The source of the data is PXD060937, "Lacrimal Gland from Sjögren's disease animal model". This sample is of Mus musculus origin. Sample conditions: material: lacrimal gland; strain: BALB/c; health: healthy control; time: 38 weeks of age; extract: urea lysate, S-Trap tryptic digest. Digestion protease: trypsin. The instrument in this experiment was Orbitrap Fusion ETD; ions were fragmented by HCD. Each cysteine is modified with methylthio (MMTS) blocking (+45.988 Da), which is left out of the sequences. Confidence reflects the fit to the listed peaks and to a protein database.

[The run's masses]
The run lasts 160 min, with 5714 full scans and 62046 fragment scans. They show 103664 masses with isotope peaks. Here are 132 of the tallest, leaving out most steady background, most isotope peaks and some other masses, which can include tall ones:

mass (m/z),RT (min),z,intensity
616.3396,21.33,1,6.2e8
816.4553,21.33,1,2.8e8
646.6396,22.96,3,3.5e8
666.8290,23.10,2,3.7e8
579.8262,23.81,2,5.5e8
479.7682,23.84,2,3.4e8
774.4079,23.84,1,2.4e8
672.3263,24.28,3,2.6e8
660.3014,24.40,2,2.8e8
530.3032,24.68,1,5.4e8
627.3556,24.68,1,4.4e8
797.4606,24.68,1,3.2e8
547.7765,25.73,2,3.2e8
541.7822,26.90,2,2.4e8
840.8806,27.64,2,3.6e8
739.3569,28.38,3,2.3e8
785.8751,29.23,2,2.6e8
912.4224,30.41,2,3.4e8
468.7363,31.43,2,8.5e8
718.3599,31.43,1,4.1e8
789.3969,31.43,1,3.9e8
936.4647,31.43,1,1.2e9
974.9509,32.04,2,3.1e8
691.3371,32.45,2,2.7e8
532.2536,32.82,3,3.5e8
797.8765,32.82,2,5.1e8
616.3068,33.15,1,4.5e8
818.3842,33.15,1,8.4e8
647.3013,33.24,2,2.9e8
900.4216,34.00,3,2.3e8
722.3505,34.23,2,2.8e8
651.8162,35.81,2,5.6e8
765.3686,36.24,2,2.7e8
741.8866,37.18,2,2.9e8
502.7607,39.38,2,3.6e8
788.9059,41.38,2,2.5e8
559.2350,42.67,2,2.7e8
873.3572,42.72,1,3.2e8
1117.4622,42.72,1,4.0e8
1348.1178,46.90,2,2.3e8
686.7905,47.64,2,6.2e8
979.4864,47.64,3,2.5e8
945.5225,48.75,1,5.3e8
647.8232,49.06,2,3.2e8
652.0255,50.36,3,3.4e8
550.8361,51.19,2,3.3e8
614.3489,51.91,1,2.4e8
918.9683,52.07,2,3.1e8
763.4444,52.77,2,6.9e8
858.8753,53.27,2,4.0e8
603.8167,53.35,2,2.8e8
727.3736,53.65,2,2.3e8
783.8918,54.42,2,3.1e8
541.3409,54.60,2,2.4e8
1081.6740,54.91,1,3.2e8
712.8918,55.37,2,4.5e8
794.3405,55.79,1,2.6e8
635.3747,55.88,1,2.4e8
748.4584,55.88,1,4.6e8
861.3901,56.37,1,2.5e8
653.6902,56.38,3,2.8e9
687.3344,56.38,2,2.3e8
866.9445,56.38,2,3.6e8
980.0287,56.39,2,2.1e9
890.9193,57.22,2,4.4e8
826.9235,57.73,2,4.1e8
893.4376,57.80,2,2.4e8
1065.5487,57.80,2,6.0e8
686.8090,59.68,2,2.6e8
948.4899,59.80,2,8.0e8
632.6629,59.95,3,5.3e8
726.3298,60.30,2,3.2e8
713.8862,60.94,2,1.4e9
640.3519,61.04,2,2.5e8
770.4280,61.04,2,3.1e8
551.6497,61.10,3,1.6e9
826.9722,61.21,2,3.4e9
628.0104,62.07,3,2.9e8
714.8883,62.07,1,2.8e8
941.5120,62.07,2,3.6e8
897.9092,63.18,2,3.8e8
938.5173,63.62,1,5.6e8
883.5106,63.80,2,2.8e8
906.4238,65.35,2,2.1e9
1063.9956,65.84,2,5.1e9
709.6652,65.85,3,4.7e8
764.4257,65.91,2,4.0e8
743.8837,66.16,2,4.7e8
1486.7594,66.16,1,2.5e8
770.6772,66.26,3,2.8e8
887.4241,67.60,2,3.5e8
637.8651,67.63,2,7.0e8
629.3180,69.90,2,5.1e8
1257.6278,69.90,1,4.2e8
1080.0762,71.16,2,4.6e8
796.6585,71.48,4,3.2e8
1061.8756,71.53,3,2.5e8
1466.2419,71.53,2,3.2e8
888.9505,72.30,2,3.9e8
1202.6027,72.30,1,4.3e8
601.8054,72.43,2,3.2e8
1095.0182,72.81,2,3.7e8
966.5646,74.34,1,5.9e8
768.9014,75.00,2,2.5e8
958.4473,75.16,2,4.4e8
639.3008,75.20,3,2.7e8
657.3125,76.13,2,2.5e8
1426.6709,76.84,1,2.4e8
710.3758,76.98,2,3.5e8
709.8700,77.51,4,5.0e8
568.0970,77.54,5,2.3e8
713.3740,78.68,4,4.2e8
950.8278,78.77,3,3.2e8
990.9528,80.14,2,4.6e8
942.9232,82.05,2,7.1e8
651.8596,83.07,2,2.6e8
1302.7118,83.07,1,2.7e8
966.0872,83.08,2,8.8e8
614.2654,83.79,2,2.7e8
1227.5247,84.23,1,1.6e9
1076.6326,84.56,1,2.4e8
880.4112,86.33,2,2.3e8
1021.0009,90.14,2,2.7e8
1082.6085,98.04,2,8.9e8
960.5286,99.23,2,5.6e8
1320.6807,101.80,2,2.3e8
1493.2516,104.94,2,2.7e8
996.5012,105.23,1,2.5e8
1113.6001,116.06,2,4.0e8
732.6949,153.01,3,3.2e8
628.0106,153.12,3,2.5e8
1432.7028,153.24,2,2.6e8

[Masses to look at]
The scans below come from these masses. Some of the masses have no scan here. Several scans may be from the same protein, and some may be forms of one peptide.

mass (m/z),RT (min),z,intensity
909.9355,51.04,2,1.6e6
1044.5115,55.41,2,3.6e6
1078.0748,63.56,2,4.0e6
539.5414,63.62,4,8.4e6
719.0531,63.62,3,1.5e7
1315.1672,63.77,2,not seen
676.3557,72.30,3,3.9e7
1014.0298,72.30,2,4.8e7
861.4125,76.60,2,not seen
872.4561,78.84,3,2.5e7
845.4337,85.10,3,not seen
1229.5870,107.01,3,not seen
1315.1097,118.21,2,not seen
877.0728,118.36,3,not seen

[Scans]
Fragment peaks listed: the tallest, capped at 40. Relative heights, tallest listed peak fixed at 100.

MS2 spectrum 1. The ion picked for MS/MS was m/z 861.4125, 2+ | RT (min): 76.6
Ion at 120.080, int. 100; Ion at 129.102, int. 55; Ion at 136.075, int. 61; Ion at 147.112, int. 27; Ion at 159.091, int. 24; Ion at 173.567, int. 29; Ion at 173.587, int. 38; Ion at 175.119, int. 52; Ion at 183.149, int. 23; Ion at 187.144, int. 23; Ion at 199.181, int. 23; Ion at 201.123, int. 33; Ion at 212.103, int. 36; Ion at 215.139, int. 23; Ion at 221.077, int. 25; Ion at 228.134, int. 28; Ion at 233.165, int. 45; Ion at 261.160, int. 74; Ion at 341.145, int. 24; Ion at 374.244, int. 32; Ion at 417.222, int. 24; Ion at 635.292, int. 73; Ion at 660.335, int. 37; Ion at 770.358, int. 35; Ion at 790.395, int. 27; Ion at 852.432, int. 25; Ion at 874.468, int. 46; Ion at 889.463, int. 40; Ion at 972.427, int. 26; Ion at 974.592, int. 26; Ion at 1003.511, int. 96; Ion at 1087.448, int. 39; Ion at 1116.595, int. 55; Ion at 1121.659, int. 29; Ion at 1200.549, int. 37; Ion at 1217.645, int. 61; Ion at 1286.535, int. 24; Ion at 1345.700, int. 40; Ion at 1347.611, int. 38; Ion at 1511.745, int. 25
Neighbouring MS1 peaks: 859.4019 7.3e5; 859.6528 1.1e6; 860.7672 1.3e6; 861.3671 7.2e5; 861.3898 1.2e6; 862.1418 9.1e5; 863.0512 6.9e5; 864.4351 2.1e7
Candidate: CVQQTIETIEENIR, confident
Peak labels:
Ion at 120.080, int. 100 (?); Ion at 129.102, int. 55 (?); Ion at 136.075, int. 61 (?); Ion at 147.112, int. 27 (?); Ion at 159.091, int. 24 (?); Ion at 173.567, int. 29 (?); Ion at 173.587, int. 38 (?); Ion at 175.119, int. 52 (y1+); Ion at 183.149, int. 23 (?); Ion at 187.144, int. 23 (?); Ion at 199.181, int. 23 (?); Ion at 201.123, int. 33 (?); Ion at 212.103, int. 36 (?); Ion at 215.139, int. 23 (?); Ion at 221.077, int. 25 (a2+); Ion at 228.134, int. 28 (?); Ion at 233.165, int. 45 (?); Ion at 261.160, int. 74 (?); Ion at 341.145, int. 24 (?); Ion at 374.244, int. 32 (?); Ion at 417.222, int. 24 (?); Ion at 635.292, int. 73 (?); Ion at 660.335, int. 37 (y5+); Ion at 770.358, int. 35 (?); Ion at 790.395, int. 27 (?); Ion at 852.432, int. 25 (?); Ion at 874.468, int. 46 (y7+); Ion at 889.463, int. 40 (?); Ion at 972.427, int. 26 (?); Ion at 974.592, int. 26 (?); Ion at 1003.511, int. 96 (y8+); Ion at 1087.448, int. 39 (?); Ion at 1116.595, int. 55 (y9+); Ion at 1121.659, int. 29 (?); Ion at 1200.549, int. 37 (?); Ion at 1217.645, int. 61 (y10+); Ion at 1286.535, int. 24 (?); Ion at 1345.700, int. 40 (y11+); Ion at 1347.611, int. 38 (?); Ion at 1511.745, int. 25 (?)

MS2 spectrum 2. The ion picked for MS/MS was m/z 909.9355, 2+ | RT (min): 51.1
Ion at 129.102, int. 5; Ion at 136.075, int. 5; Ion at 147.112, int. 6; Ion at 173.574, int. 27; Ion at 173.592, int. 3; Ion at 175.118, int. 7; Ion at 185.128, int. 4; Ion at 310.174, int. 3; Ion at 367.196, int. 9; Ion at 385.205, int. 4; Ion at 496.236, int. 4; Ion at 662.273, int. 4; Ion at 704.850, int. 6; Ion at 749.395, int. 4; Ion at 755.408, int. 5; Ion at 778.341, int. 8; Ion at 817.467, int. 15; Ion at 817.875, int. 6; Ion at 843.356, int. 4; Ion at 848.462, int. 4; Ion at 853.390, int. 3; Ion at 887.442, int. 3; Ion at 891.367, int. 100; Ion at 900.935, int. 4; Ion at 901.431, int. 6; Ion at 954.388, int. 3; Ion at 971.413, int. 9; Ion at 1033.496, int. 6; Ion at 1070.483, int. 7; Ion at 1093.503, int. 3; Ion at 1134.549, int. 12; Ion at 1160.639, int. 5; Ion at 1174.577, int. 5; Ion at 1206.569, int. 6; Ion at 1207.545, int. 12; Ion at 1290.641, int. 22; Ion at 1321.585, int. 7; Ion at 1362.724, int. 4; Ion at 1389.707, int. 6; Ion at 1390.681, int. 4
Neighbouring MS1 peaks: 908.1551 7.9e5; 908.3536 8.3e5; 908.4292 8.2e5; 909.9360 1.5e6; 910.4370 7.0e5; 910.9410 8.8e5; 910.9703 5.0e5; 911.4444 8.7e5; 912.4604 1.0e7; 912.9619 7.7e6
Candidate: LAAELNHVQESMEGYK, probable or LAAELNHVQEAM(ox)EGYK, unlikely
The fragments do not clearly separate these candidates.
Peak labels (top candidate):
Ion at 129.102, int. 5 (y1-H2O+); Ion at 136.075, int. 5 (imm(Y)); Ion at 147.112, int. 6 (y1+); Ion at 173.574, int. 27 (?); Ion at 173.592, int. 3 (?); Ion at 175.118, int. 7 (?); Ion at 185.128, int. 4 (b2+); Ion at 310.174, int. 3 (y2+); Ion at 367.196, int. 9 (y3+); Ion at 385.205, int. 4 (b4+); Ion at 496.236, int. 4 (y4+); Ion at 662.273, int. 4 (?); Ion at 704.850, int. 6 (?); Ion at 749.395, int. 4 (b7+); Ion at 755.408, int. 5 (?); Ion at 778.341, int. 8 (?); Ion at 817.467, int. 15 (?); Ion at 817.875, int. 6 (y14++); Ion at 843.356, int. 4 (y7+); Ion at 848.462, int. 4 (b8+); Ion at 853.390, int. 3 (y15++); Ion at 887.442, int. 3 (?); Ion at 891.367, int. 100 (?); Ion at 900.935, int. 4 (prec-H2O++); Ion at 901.431, int. 6 (prec-NH3++); Ion at 954.388, int. 3 (y8-NH3+); Ion at 971.413, int. 9 (y8+); Ion at 1033.496, int. 6 (?); Ion at 1070.483, int. 7 (y9+); Ion at 1093.503, int. 3 (?); Ion at 1134.549, int. 12 (?); Ion at 1160.639, int. 5 (?); Ion at 1174.577, int. 5 (b11-H2O+); Ion at 1206.569, int. 6 (?); Ion at 1207.545, int. 12 (y10+); Ion at 1290.641, int. 22 (?); Ion at 1321.585, int. 7 (y11+); Ion at 1362.724, int. 4 (?); Ion at 1389.707, int. 6 (?); Ion at 1390.681, int. 4 (?)

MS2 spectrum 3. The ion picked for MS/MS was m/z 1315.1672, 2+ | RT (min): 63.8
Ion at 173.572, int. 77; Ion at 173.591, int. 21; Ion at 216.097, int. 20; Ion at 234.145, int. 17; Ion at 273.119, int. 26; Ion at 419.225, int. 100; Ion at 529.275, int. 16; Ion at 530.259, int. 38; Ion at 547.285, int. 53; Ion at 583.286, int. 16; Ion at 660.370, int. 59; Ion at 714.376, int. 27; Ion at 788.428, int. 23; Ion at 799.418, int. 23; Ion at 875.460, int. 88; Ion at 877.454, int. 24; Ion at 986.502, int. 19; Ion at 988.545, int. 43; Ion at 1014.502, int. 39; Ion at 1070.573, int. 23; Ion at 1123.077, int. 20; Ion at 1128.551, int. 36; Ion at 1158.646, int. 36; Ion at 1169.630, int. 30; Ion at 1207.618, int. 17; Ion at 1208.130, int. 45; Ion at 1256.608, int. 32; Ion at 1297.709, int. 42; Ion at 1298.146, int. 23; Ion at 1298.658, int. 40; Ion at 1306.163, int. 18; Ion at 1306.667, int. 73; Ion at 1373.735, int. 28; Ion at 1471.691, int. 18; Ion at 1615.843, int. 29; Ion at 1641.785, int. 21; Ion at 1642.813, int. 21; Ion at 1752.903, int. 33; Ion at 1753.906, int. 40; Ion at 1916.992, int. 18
Candidate: SQGLSQLYHNQSQGLLSQLQGQSK, confident
Peak labels:
Ion at 173.572, int. 77 (?); Ion at 173.591, int. 21 (?); Ion at 216.097, int. 20 (b2+); Ion at 234.145, int. 17 (y2+); Ion at 273.119, int. 26 (b3+); Ion at 419.225, int. 100 (y4+); Ion at 529.275, int. 16 (y5-H2O+); Ion at 530.259, int. 38 (y5-NH3+); Ion at 547.285, int. 53 (y5+); Ion at 583.286, int. 16 (b6-H2O+); Ion at 660.370, int. 59 (y6+); Ion at 714.376, int. 27 (b7+); Ion at 788.428, int. 23 (y7+); Ion at 799.418, int. 23 (y15-H2O++); Ion at 875.460, int. 88 (y8+); Ion at 877.454, int. 24 (b8+); Ion at 986.502, int. 19 (a9+); Ion at 988.545, int. 43 (y9+); Ion at 1014.502, int. 39 (b9+); Ion at 1070.573, int. 23 (?); Ion at 1123.077, int. 20 (?); Ion at 1128.551, int. 36 (b10+); Ion at 1158.646, int. 36 (y11+); Ion at 1169.630, int. 30 (?); Ion at 1207.618, int. 17 (y22++); Ion at 1208.130, int. 45 (y22++ iso1); Ion at 1256.608, int. 32 (b11+); Ion at 1297.709, int. 42 (?); Ion at 1298.146, int. 23 (?); Ion at 1298.658, int. 40 (?); Ion at 1306.163, int. 18 (prec-H2O++); Ion at 1306.667, int. 73 (prec-NH3++); Ion at 1373.735, int. 28 (y13+); Ion at 1471.691, int. 18 (b13+); Ion at 1615.843, int. 29 (y15+); Ion at 1641.785, int. 21 (b15+); Ion at 1642.813, int. 21 (?); Ion at 1752.903, int. 33 (y16+); Ion at 1753.906, int. 40 (y16+ iso1); Ion at 1916.992, int. 18 (?)

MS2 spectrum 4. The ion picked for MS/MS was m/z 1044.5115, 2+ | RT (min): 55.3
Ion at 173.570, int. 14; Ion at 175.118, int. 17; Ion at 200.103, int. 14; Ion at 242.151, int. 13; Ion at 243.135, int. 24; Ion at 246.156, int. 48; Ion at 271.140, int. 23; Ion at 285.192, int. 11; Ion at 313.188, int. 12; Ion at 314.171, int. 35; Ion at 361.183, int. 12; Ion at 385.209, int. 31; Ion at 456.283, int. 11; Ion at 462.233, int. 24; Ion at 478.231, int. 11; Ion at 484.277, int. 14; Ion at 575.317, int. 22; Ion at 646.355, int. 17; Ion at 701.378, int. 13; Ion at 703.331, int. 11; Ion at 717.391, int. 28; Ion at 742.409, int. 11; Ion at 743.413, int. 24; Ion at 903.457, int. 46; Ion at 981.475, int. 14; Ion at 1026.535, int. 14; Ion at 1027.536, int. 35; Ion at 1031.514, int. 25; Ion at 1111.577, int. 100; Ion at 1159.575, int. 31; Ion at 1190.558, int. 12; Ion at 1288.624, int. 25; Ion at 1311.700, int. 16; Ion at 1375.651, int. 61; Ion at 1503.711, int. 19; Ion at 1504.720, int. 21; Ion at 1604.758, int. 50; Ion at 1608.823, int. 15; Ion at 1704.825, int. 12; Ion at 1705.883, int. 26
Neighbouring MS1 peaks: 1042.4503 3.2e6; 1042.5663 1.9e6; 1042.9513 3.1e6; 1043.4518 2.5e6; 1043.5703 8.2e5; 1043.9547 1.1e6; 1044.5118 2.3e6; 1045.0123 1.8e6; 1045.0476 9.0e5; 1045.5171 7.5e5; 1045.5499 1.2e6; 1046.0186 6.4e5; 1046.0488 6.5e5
Candidate: LEAAVTQSEQQGEAALTDAR, confident
Peak labels:
Ion at 173.570, int. 14 (?); Ion at 175.118, int. 17 (y1+); Ion at 200.103, int. 14 (?); Ion at 242.151, int. 13 (int(AAV)); Ion at 243.135, int. 24 (b2+); Ion at 246.156, int. 48 (y2+); Ion at 271.140, int. 23 (?); Ion at 285.192, int. 11 (?); Ion at 313.188, int. 12 (?); Ion at 314.171, int. 35 (b3+); Ion at 361.183, int. 12 (y3+); Ion at 385.209, int. 31 (b4+); Ion at 456.283, int. 11 (a5+); Ion at 462.233, int. 24 (y4+); Ion at 478.231, int. 11 (?); Ion at 484.277, int. 14 (b5+); Ion at 575.317, int. 22 (y5+); Ion at 646.355, int. 17 (y6+); Ion at 701.378, int. 13 (?); Ion at 703.331, int. 11 (?); Ion at 717.391, int. 28 (y7+); Ion at 742.409, int. 11 (?); Ion at 743.413, int. 24 (?); Ion at 903.457, int. 46 (y9+); Ion at 981.475, int. 14 (?); Ion at 1026.535, int. 14 (?); Ion at 1027.536, int. 35 (?); Ion at 1031.514, int. 25 (y10+); Ion at 1111.577, int. 100 (?); Ion at 1159.575, int. 31 (y11+); Ion at 1190.558, int. 12 (?); Ion at 1288.624, int. 25 (y12+); Ion at 1311.700, int. 16 (?); Ion at 1375.651, int. 61 (y13+); Ion at 1503.711, int. 19 (y14+); Ion at 1504.720, int. 21 (y14+ iso1); Ion at 1604.758, int. 50 (y15+); Ion at 1608.823, int. 15 (?); Ion at 1704.825, int. 12 (?); Ion at 1705.883, int. 26 (?)

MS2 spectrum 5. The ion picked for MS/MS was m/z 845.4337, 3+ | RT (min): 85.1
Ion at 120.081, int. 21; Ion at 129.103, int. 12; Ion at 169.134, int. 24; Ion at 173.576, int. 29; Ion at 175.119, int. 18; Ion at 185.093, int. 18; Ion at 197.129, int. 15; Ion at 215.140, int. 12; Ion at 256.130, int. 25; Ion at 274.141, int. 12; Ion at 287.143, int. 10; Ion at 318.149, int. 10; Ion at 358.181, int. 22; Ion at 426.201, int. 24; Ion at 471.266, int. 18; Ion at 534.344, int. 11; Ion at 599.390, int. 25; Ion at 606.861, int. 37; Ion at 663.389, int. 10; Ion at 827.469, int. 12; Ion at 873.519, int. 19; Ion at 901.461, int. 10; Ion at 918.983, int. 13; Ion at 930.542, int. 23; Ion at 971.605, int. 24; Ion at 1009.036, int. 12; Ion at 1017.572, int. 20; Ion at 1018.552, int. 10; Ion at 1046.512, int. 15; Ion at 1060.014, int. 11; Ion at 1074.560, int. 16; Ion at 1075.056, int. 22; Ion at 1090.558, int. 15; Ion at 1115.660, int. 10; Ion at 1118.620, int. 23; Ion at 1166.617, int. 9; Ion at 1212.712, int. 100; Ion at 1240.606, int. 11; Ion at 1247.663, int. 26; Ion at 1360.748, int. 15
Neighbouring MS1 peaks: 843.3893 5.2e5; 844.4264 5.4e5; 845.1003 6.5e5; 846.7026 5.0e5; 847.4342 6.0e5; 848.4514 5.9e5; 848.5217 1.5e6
Candidate: ASPVNDIFCQSLPGSPFKPLTLR picked at isotope +1, likely or ASPVN(deam)DIFCQSLPGSPFKPLTLR, unlikely
Either deamidation, or the instrument picked a heavier isotope.
Peak labels (top candidate):
Ion at 120.081, int. 21 (imm(F)); Ion at 129.103, int. 12 (?); Ion at 169.134, int. 24 (?); Ion at 173.576, int. 29 (?); Ion at 175.119, int. 18 (y1+); Ion at 185.093, int. 18 (?); Ion at 197.129, int. 15 (?); Ion at 215.140, int. 12 (?); Ion at 256.130, int. 25 (b3+); Ion at 274.141, int. 12 (?); Ion at 287.143, int. 10 (?); Ion at 318.149, int. 10 (?); Ion at 358.181, int. 22 (?); Ion at 426.201, int. 24 (int(PVND)); Ion at 471.266, int. 18 (?); Ion at 534.344, int. 11 (?); Ion at 599.390, int. 25 (y5+); Ion at 606.861, int. 37 (y11++); Ion at 663.389, int. 10 (?); Ion at 827.469, int. 12 (?); Ion at 873.519, int. 19 (?); Ion at 901.461, int. 10 (?); Ion at 918.983, int. 13 (y16++); Ion at 930.542, int. 23 (?); Ion at 971.605, int. 24 (y8+); Ion at 1009.036, int. 12 (?); Ion at 1017.572, int. 20 (?); Ion at 1018.552, int. 10 (?); Ion at 1046.512, int. 15 (?); Ion at 1060.014, int. 11 (?); Ion at 1074.560, int. 16 (?); Ion at 1075.056, int. 22 (?); Ion at 1090.558, int. 15 (?); Ion at 1115.660, int. 10 (y10+); Ion at 1118.620, int. 23 (?); Ion at 1166.617, int. 9 (?); Ion at 1212.712, int. 100 (y11+); Ion at 1240.606, int. 11 (?); Ion at 1247.663, int. 26 (?); Ion at 1360.748, int. 15 (?)
Another precursor seems to contribute: TTAIMADNIDKIETSGPLELFVR [z=3] - b3+ 274.14, y4+ 534.34, y5+ 663.39, y7+ 873.52, y8+ 930.54, y9+ 1017.57, y10+ 1118.62, y11+ 1247.66, y12+ 1360.75

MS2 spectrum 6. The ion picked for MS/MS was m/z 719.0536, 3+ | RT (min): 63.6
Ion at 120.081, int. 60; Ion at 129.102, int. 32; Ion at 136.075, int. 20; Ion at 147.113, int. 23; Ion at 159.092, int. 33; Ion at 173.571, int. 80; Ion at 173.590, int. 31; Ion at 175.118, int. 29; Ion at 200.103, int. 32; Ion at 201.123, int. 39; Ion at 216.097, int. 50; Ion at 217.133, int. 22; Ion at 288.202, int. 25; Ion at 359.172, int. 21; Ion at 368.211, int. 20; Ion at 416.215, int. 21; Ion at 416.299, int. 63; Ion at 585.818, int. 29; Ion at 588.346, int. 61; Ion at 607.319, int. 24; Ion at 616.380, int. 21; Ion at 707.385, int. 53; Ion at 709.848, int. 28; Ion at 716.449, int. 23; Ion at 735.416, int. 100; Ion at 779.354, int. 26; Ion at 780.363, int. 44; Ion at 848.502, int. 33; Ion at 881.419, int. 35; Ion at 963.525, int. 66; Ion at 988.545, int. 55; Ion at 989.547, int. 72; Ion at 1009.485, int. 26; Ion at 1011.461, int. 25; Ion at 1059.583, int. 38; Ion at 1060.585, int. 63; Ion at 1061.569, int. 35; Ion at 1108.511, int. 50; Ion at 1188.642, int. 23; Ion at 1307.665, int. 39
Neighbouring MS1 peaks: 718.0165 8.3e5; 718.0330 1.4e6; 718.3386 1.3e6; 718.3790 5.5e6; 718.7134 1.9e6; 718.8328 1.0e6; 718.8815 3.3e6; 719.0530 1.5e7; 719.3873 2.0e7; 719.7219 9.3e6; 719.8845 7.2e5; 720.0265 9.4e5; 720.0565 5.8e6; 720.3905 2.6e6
Candidate: AGAVGTHLPTSSLDIFGDLRK, probable
Peak labels:
Ion at 120.081, int. 60 (imm(F)); Ion at 129.102, int. 32 (y1-H2O+); Ion at 136.075, int. 20 (?); Ion at 147.113, int. 23 (y1+); Ion at 159.092, int. 33 (?); Ion at 173.571, int. 80 (?); Ion at 173.590, int. 31 (?); Ion at 175.118, int. 29 (?); Ion at 200.103, int. 32 (b3+); Ion at 201.123, int. 39 (?); Ion at 216.097, int. 50 (?); Ion at 217.133, int. 22 (?); Ion at 288.202, int. 25 (?); Ion at 359.172, int. 21 (?); Ion at 368.211, int. 20 (y6++); Ion at 416.215, int. 21 (?); Ion at 416.299, int. 63 (y3+); Ion at 585.818, int. 29 (?); Ion at 588.346, int. 61 (y5+); Ion at 607.319, int. 24 (?); Ion at 616.380, int. 21 (?); Ion at 707.385, int. 53 (b8+); Ion at 709.848, int. 28 (?); Ion at 716.449, int. 23 (?); Ion at 735.416, int. 100 (y6+); Ion at 779.354, int. 26 (?); Ion at 780.363, int. 44 (?); Ion at 848.502, int. 33 (y7+); Ion at 881.419, int. 35 (?); Ion at 963.525, int. 66 (y8+); Ion at 988.545, int. 55 (?); Ion at 989.547, int. 72 (?); Ion at 1009.485, int. 26 (?); Ion at 1011.461, int. 25 (?); Ion at 1059.583, int. 38 (y9-NH3+); Ion at 1060.585, int. 63 (?); Ion at 1061.569, int. 35 (?); Ion at 1108.511, int. 50 (?); Ion at 1188.642, int. 23 (?); Ion at 1307.665, int. 39 (b14+)

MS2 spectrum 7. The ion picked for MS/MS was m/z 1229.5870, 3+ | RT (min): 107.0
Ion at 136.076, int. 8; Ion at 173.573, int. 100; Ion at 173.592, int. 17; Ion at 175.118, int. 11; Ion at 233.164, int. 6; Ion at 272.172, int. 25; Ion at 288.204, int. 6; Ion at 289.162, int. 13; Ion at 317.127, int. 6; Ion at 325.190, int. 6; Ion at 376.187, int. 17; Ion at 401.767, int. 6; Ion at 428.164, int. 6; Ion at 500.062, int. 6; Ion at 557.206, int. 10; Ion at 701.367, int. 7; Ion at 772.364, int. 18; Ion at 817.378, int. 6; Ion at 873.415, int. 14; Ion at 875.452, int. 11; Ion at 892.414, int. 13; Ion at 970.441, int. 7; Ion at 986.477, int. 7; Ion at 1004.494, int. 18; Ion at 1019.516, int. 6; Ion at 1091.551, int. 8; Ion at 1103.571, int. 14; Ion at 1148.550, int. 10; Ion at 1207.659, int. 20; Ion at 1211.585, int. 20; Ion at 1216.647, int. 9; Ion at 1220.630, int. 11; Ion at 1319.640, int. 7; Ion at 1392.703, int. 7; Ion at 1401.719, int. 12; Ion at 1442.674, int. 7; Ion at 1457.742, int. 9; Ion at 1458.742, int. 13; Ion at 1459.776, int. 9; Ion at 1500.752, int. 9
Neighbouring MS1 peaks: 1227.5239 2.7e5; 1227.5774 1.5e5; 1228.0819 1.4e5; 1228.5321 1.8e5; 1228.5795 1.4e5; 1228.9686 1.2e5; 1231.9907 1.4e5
Candidate: QMGQEIGNELDEQNEIIDDLANLVENTDEKLR picked at isotope +1, probable
Peak labels:
Ion at 136.076, int. 8 (?); Ion at 173.573, int. 100 (?); Ion at 173.592, int. 17 (?); Ion at 175.118, int. 11 (y1+); Ion at 233.164, int. 6 (?); Ion at 272.172, int. 25 (?); Ion at 288.204, int. 6 (y2+); Ion at 289.162, int. 13 (?); Ion at 317.127, int. 6 (b3+); Ion at 325.190, int. 6 (?); Ion at 376.187, int. 17 (?); Ion at 401.767, int. 6 (?); Ion at 428.164, int. 6 (b4-NH3+); Ion at 500.062, int. 6 (?); Ion at 557.206, int. 10 (b5-NH3+); Ion at 701.367, int. 7 (y12++); Ion at 772.364, int. 18 (?); Ion at 817.378, int. 6 (?); Ion at 873.415, int. 14 (?); Ion at 875.452, int. 11 (y7+); Ion at 892.414, int. 13 (?); Ion at 970.441, int. 7 (?); Ion at 986.477, int. 7 (y8-H2O+); Ion at 1004.494, int. 18 (y8+); Ion at 1019.516, int. 6 (?); Ion at 1091.551, int. 8 (?); Ion at 1103.571, int. 14 (y9+); Ion at 1148.550, int. 10 (?); Ion at 1207.659, int. 20 (?); Ion at 1211.585, int. 20 (?); Ion at 1216.647, int. 9 (y10+); Ion at 1220.630, int. 11 (?); Ion at 1319.640, int. 7 (?); Ion at 1392.703, int. 7 (?); Ion at 1401.719, int. 12 (y12+); Ion at 1442.674, int. 7 (?); Ion at 1457.742, int. 9 (?); Ion at 1458.742, int. 13 (?); Ion at 1459.776, int. 9 (?); Ion at 1500.752, int. 9 (?)

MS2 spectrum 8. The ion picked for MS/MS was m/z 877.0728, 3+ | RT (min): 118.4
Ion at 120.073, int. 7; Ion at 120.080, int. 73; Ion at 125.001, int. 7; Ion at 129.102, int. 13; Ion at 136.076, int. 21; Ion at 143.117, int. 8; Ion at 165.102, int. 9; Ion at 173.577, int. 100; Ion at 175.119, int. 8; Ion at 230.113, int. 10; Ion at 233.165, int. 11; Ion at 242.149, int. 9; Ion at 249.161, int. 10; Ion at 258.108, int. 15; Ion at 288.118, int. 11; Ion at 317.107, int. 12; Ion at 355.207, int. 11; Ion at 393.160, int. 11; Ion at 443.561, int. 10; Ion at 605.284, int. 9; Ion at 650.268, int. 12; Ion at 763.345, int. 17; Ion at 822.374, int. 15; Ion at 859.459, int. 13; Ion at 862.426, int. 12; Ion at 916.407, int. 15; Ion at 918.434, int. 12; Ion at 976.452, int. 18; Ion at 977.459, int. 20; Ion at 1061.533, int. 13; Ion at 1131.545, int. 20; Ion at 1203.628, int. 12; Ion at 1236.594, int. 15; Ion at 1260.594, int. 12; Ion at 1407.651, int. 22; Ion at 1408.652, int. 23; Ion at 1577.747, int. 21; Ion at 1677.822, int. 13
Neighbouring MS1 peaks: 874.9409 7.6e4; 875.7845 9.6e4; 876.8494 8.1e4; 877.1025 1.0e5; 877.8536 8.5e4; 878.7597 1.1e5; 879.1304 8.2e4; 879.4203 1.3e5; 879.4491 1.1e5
Candidate: QEGIATSDNFMQAFLNVLEQCPK, probable
Peak labels:
Ion at 120.073, int. 7 (?); Ion at 120.080, int. 73 (imm(F)); Ion at 125.001, int. 7 (?); Ion at 129.102, int. 13 (y1-H2O+); Ion at 136.076, int. 21 (?); Ion at 143.117, int. 8 (?); Ion at 165.102, int. 9 (?); Ion at 173.577, int. 100 (?); Ion at 175.119, int. 8 (?); Ion at 230.113, int. 10 (a2+); Ion at 233.165, int. 11 (?); Ion at 242.149, int. 9 (int(GIA)); Ion at 249.161, int. 10 (?); Ion at 258.108, int. 15 (b2+); Ion at 288.118, int. 11 (?); Ion at 317.107, int. 12 (int(SDN)); Ion at 355.207, int. 11 (?); Ion at 393.160, int. 11 (y3+); Ion at 443.561, int. 10 (?); Ion at 605.284, int. 9 (?); Ion at 650.268, int. 12 (y5+); Ion at 763.345, int. 17 (y6+); Ion at 822.374, int. 15 (?); Ion at 859.459, int. 13 (?); Ion at 862.426, int. 12 (y7+); Ion at 916.407, int. 15 (b9+); Ion at 918.434, int. 12 (?); Ion at 976.452, int. 18 (y8+); Ion at 977.459, int. 20 (y8+ iso1); Ion at 1061.533, int. 13 (?); Ion at 1131.545, int. 20 (?); Ion at 1203.628, int. 12 (?); Ion at 1236.594, int. 15 (y10+); Ion at 1260.594, int. 12 (?); Ion at 1407.651, int. 22 (?); Ion at 1408.652, int. 23 (?); Ion at 1577.747, int. 21 (?); Ion at 1677.822, int. 13 (?)

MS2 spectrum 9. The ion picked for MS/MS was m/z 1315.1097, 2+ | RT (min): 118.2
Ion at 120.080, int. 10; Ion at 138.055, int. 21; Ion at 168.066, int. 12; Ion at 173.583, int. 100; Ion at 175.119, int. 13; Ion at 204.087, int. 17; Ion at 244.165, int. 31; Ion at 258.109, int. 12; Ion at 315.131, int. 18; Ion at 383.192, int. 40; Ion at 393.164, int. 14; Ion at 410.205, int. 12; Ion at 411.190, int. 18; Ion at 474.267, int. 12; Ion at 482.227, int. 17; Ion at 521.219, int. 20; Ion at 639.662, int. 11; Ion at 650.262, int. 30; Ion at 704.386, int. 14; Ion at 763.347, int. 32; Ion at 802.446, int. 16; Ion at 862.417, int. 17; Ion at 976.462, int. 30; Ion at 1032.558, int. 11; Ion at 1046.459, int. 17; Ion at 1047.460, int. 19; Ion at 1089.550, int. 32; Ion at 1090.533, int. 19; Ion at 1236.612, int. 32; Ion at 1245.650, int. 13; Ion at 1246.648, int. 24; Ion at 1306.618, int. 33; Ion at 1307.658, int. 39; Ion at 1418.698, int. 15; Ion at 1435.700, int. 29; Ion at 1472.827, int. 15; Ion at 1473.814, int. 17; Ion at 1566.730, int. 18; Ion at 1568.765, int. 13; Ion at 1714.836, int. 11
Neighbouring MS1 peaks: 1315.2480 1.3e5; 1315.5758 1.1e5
Same neutral mass as scan 8, in a different charge state and at about the same time. Shared peaks include scan 8's b2+, y3+, y5+, y6+, y7+, y8+ and y10+.
Candidate: QEGIATSDNFMQAFLNVLEQCPK, confident
Peak labels:
Ion at 120.080, int. 10 (imm(F)); Ion at 138.055, int. 21 (?); Ion at 168.066, int. 12 (?); Ion at 173.583, int. 100 (?); Ion at 175.119, int. 13 (?); Ion at 204.087, int. 17 (?); Ion at 244.165, int. 31 (y2+); Ion at 258.109, int. 12 (b2+); Ion at 315.131, int. 18 (b3+); Ion at 383.192, int. 40 (?); Ion at 393.164, int. 14 (y3+); Ion at 410.205, int. 12 (b4-H2O+); Ion at 411.190, int. 18 (b4-NH3+); Ion at 474.267, int. 12 (?); Ion at 482.227, int. 17 (b5-NH3+); Ion at 521.219, int. 20 (y4+); Ion at 639.662, int. 11 (?); Ion at 650.262, int. 30 (y5+); Ion at 704.386, int. 14 (?); Ion at 763.347, int. 32 (y6+); Ion at 802.446, int. 16 (?); Ion at 862.417, int. 17 (y7+); Ion at 976.462, int. 30 (y8+); Ion at 1032.558, int. 11 (?); Ion at 1046.459, int. 17 (b10-NH3+); Ion at 1047.460, int. 19 (b10-NH3+ iso1); Ion at 1089.550, int. 32 (y9+); Ion at 1090.533, int. 19 (?); Ion at 1236.612, int. 32 (y10+); Ion at 1245.650, int. 13 (?); Ion at 1246.648, int. 24 (?); Ion at 1306.618, int. 33 (prec-NH3++); Ion at 1307.658, int. 39 (y11+); Ion at 1418.698, int. 15 (y12-NH3+); Ion at 1435.700, int. 29 (y12+); Ion at 1472.827, int. 15 (?); Ion at 1473.814, int. 17 (?); Ion at 1566.730, int. 18 (y13+); Ion at 1568.765, int. 13 (?); Ion at 1714.836, int. 11 (?)

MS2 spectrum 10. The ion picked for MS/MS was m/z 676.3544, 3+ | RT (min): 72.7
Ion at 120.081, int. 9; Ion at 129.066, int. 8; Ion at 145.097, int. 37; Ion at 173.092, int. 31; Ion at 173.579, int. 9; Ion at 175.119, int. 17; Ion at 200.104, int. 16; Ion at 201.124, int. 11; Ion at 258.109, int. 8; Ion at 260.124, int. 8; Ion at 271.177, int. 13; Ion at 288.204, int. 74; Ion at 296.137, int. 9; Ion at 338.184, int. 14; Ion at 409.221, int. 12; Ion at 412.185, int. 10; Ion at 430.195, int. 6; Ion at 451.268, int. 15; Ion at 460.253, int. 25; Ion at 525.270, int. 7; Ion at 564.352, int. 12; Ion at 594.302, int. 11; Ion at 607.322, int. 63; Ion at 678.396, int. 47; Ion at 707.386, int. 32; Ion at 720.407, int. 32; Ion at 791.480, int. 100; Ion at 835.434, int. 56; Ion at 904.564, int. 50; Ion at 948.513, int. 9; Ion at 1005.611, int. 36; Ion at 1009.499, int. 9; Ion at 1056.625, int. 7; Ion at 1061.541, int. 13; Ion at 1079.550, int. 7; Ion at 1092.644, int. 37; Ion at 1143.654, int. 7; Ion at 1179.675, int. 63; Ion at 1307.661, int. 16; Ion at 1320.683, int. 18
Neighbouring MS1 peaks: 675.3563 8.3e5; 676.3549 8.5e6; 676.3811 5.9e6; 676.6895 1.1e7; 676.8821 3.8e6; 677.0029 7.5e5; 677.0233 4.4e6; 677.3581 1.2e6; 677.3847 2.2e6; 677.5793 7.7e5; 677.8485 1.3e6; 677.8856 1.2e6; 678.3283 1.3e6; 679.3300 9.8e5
Compared with scan 6, the neutral mass is about 128.10 Da lighter. The peaks in common include scan 6's b3+, b8+ and b14+. Moved by the same mass: scan 6's y3+ to 288.20 (y2+ here), y5+ to 460.25 (y4+ here), y6+ to 607.32 (y5+ here), y7+ to 720.41 (y6+ here), y8+ to 835.43 (y7+ here).
Candidate: AGAVGTHLPTSSLDIFGDLR, confident
Peak labels:
Ion at 120.081, int. 9 (imm(F)); Ion at 129.066, int. 8 (b2+); Ion at 145.097, int. 37 (?); Ion at 173.092, int. 31 (?); Ion at 173.579, int. 9 (?); Ion at 175.119, int. 17 (y1+); Ion at 200.104, int. 16 (b3+); Ion at 201.124, int. 11 (int(SL)); Ion at 258.109, int. 8 (?); Ion at 260.124, int. 8 (?); Ion at 271.177, int. 13 (y2-NH3+); Ion at 288.204, int. 74 (y2+); Ion at 296.137, int. 9 (int(GTH)); Ion at 338.184, int. 14 (b5-H2O+); Ion at 409.221, int. 12 (int(GTHL)); Ion at 412.185, int. 10 (?); Ion at 430.195, int. 6 (?); Ion at 451.268, int. 15 (?); Ion at 460.253, int. 25 (y4+); Ion at 525.270, int. 7 (?); Ion at 564.352, int. 12 (?); Ion at 594.302, int. 11 (b7+); Ion at 607.322, int. 63 (y5+); Ion at 678.396, int. 47 (?); Ion at 707.386, int. 32 (b8+); Ion at 720.407, int. 32 (y6+); Ion at 791.480, int. 100 (?); Ion at 835.434, int. 56 (y7+); Ion at 904.564, int. 50 (?); Ion at 948.513, int. 9 (y8+); Ion at 1005.611, int. 36 (?); Ion at 1009.499, int. 9 (?); Ion at 1056.625, int. 7 (?); Ion at 1061.541, int. 13 (b12-H2O+); Ion at 1079.550, int. 7 (b12+); Ion at 1092.644, int. 37 (?); Ion at 1143.654, int. 7 (?); Ion at 1179.675, int. 63 (?); Ion at 1307.661, int. 16 (b14+); Ion at 1320.683, int. 18 (y12+)

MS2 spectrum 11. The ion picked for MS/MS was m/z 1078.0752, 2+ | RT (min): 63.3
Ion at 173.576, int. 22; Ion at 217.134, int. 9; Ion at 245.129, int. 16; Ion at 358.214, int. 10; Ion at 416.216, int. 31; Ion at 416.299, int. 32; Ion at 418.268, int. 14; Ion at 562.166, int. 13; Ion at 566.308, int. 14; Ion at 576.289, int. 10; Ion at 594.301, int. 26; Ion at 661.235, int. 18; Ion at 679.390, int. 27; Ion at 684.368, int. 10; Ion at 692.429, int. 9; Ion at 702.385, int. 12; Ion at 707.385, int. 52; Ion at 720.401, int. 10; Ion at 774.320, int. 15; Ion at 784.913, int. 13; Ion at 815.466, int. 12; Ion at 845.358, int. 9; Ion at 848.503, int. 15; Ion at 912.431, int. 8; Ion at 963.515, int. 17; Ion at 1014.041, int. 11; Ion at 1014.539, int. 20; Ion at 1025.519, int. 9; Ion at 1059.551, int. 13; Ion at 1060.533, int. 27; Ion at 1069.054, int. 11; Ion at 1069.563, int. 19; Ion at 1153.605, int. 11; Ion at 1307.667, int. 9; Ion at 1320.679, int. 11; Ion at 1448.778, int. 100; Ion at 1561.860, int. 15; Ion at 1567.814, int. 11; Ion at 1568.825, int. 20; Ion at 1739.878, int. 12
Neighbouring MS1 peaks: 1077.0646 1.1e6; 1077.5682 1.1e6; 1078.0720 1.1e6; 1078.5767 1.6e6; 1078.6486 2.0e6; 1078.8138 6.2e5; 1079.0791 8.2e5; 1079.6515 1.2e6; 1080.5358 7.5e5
The same neutral mass as scan 6, in a different charge state and at about the same time. Shared peaks include scan 6's b8+, b14+, y3+ and y7+.
Candidate: AGAVGTHLPTSSLDIFGDLRK, probable
Peak labels:
Ion at 173.576, int. 22 (?); Ion at 217.134, int. 9 (?); Ion at 245.129, int. 16 (?); Ion at 358.214, int. 10 (?); Ion at 416.216, int. 31 (?); Ion at 416.299, int. 32 (y3+); Ion at 418.268, int. 14 (?); Ion at 562.166, int. 13 (?); Ion at 566.308, int. 14 (a7+); Ion at 576.289, int. 10 (b7-H2O+); Ion at 594.301, int. 26 (b7+); Ion at 661.235, int. 18 (?); Ion at 679.390, int. 27 (a8+); Ion at 684.368, int. 10 (?); Ion at 692.429, int. 9 (?); Ion at 702.385, int. 12 (?); Ion at 707.385, int. 52 (b8+); Ion at 720.401, int. 10 (?); Ion at 774.320, int. 15 (?); Ion at 784.913, int. 13 (?); Ion at 815.466, int. 12 (?); Ion at 845.358, int. 9 (?); Ion at 848.503, int. 15 (y7+); Ion at 912.431, int. 8 (?); Ion at 963.515, int. 17 (?); Ion at 1014.041, int. 11 (?); Ion at 1014.539, int. 20 (?); Ion at 1025.519, int. 9 (?); Ion at 1059.551, int. 13 (?); Ion at 1060.533, int. 27 (?); Ion at 1069.054, int. 11 (?); Ion at 1069.563, int. 19 (prec-NH3++); Ion at 1153.605, int. 11 (?); Ion at 1307.667, int. 9 (b14+); Ion at 1320.679, int. 11 (?); Ion at 1448.778, int. 100 (y13+); Ion at 1561.860, int. 15 (y14+); Ion at 1567.814, int. 11 (b16+); Ion at 1568.825, int. 20 (b16+ iso1); Ion at 1739.878, int. 12 (b18+)

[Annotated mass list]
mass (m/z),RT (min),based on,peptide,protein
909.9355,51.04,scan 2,LAAELNHVQESMEGYK,Krt87 (or a close relative)
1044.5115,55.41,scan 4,LEAAVTQSEQQGEAALTDAR,Krt87 (or a close relative)
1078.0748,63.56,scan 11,AGAVGTHLPTSSLDIFGDLRK,Sec11c
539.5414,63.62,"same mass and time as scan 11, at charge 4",AGAVGTHLPTSSLDIFGDLRK,Sec11c
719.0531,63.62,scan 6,AGAVGTHLPTSSLDIFGDLRK,Sec11c
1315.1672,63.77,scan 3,SQGLSQLYHNQSQGLLSQLQGQSK,Eif4g2
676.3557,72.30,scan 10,AGAVGTHLPTSSLDIFGDLR,Sec11c
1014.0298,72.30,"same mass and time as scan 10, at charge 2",AGAVGTHLPTSSLDIFGDLR,Sec11c
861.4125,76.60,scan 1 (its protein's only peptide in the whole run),CVQQTIETIEENIR,Erap1 (rests on one peptide)
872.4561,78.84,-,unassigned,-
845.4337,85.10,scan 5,ASPVNDIFCQSLPGSPFKPLTLR picked at isotope +1 (uncertain),Erlec1
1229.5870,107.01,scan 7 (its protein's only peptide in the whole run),QMGQEIGNELDEQNEIIDDLANLVENTDEKLR picked at isotope +1,Stx8 (rests on one peptide)
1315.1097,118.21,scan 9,QEGIATSDNFMQAFLNVLEQCPK,Eif4g2
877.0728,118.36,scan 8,QEGIATSDNFMQAFLNVLEQCPK,Eif4g2

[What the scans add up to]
- Scans 2 and 4: 2 peptides of Keratin, type II cuticular 87 (Krt87, Q6IMF0). These scans cover residues 181-196 and 351-370 of its 495 residues.
- Scans 3, 8 and 9: 2 peptides of Eukaryotic translation initiation factor 4 gamma 2 (Eif4g2, Q62448). These scans cover residues 431-454 and 608-630 of its 906 residues.
- Scans 6, 10 and 11: 2 peptides of Signal peptidase complex catalytic subunit SEC11C (Sec11c, Q9D8V7). These scans cover residues 4-24 of its 192 residues.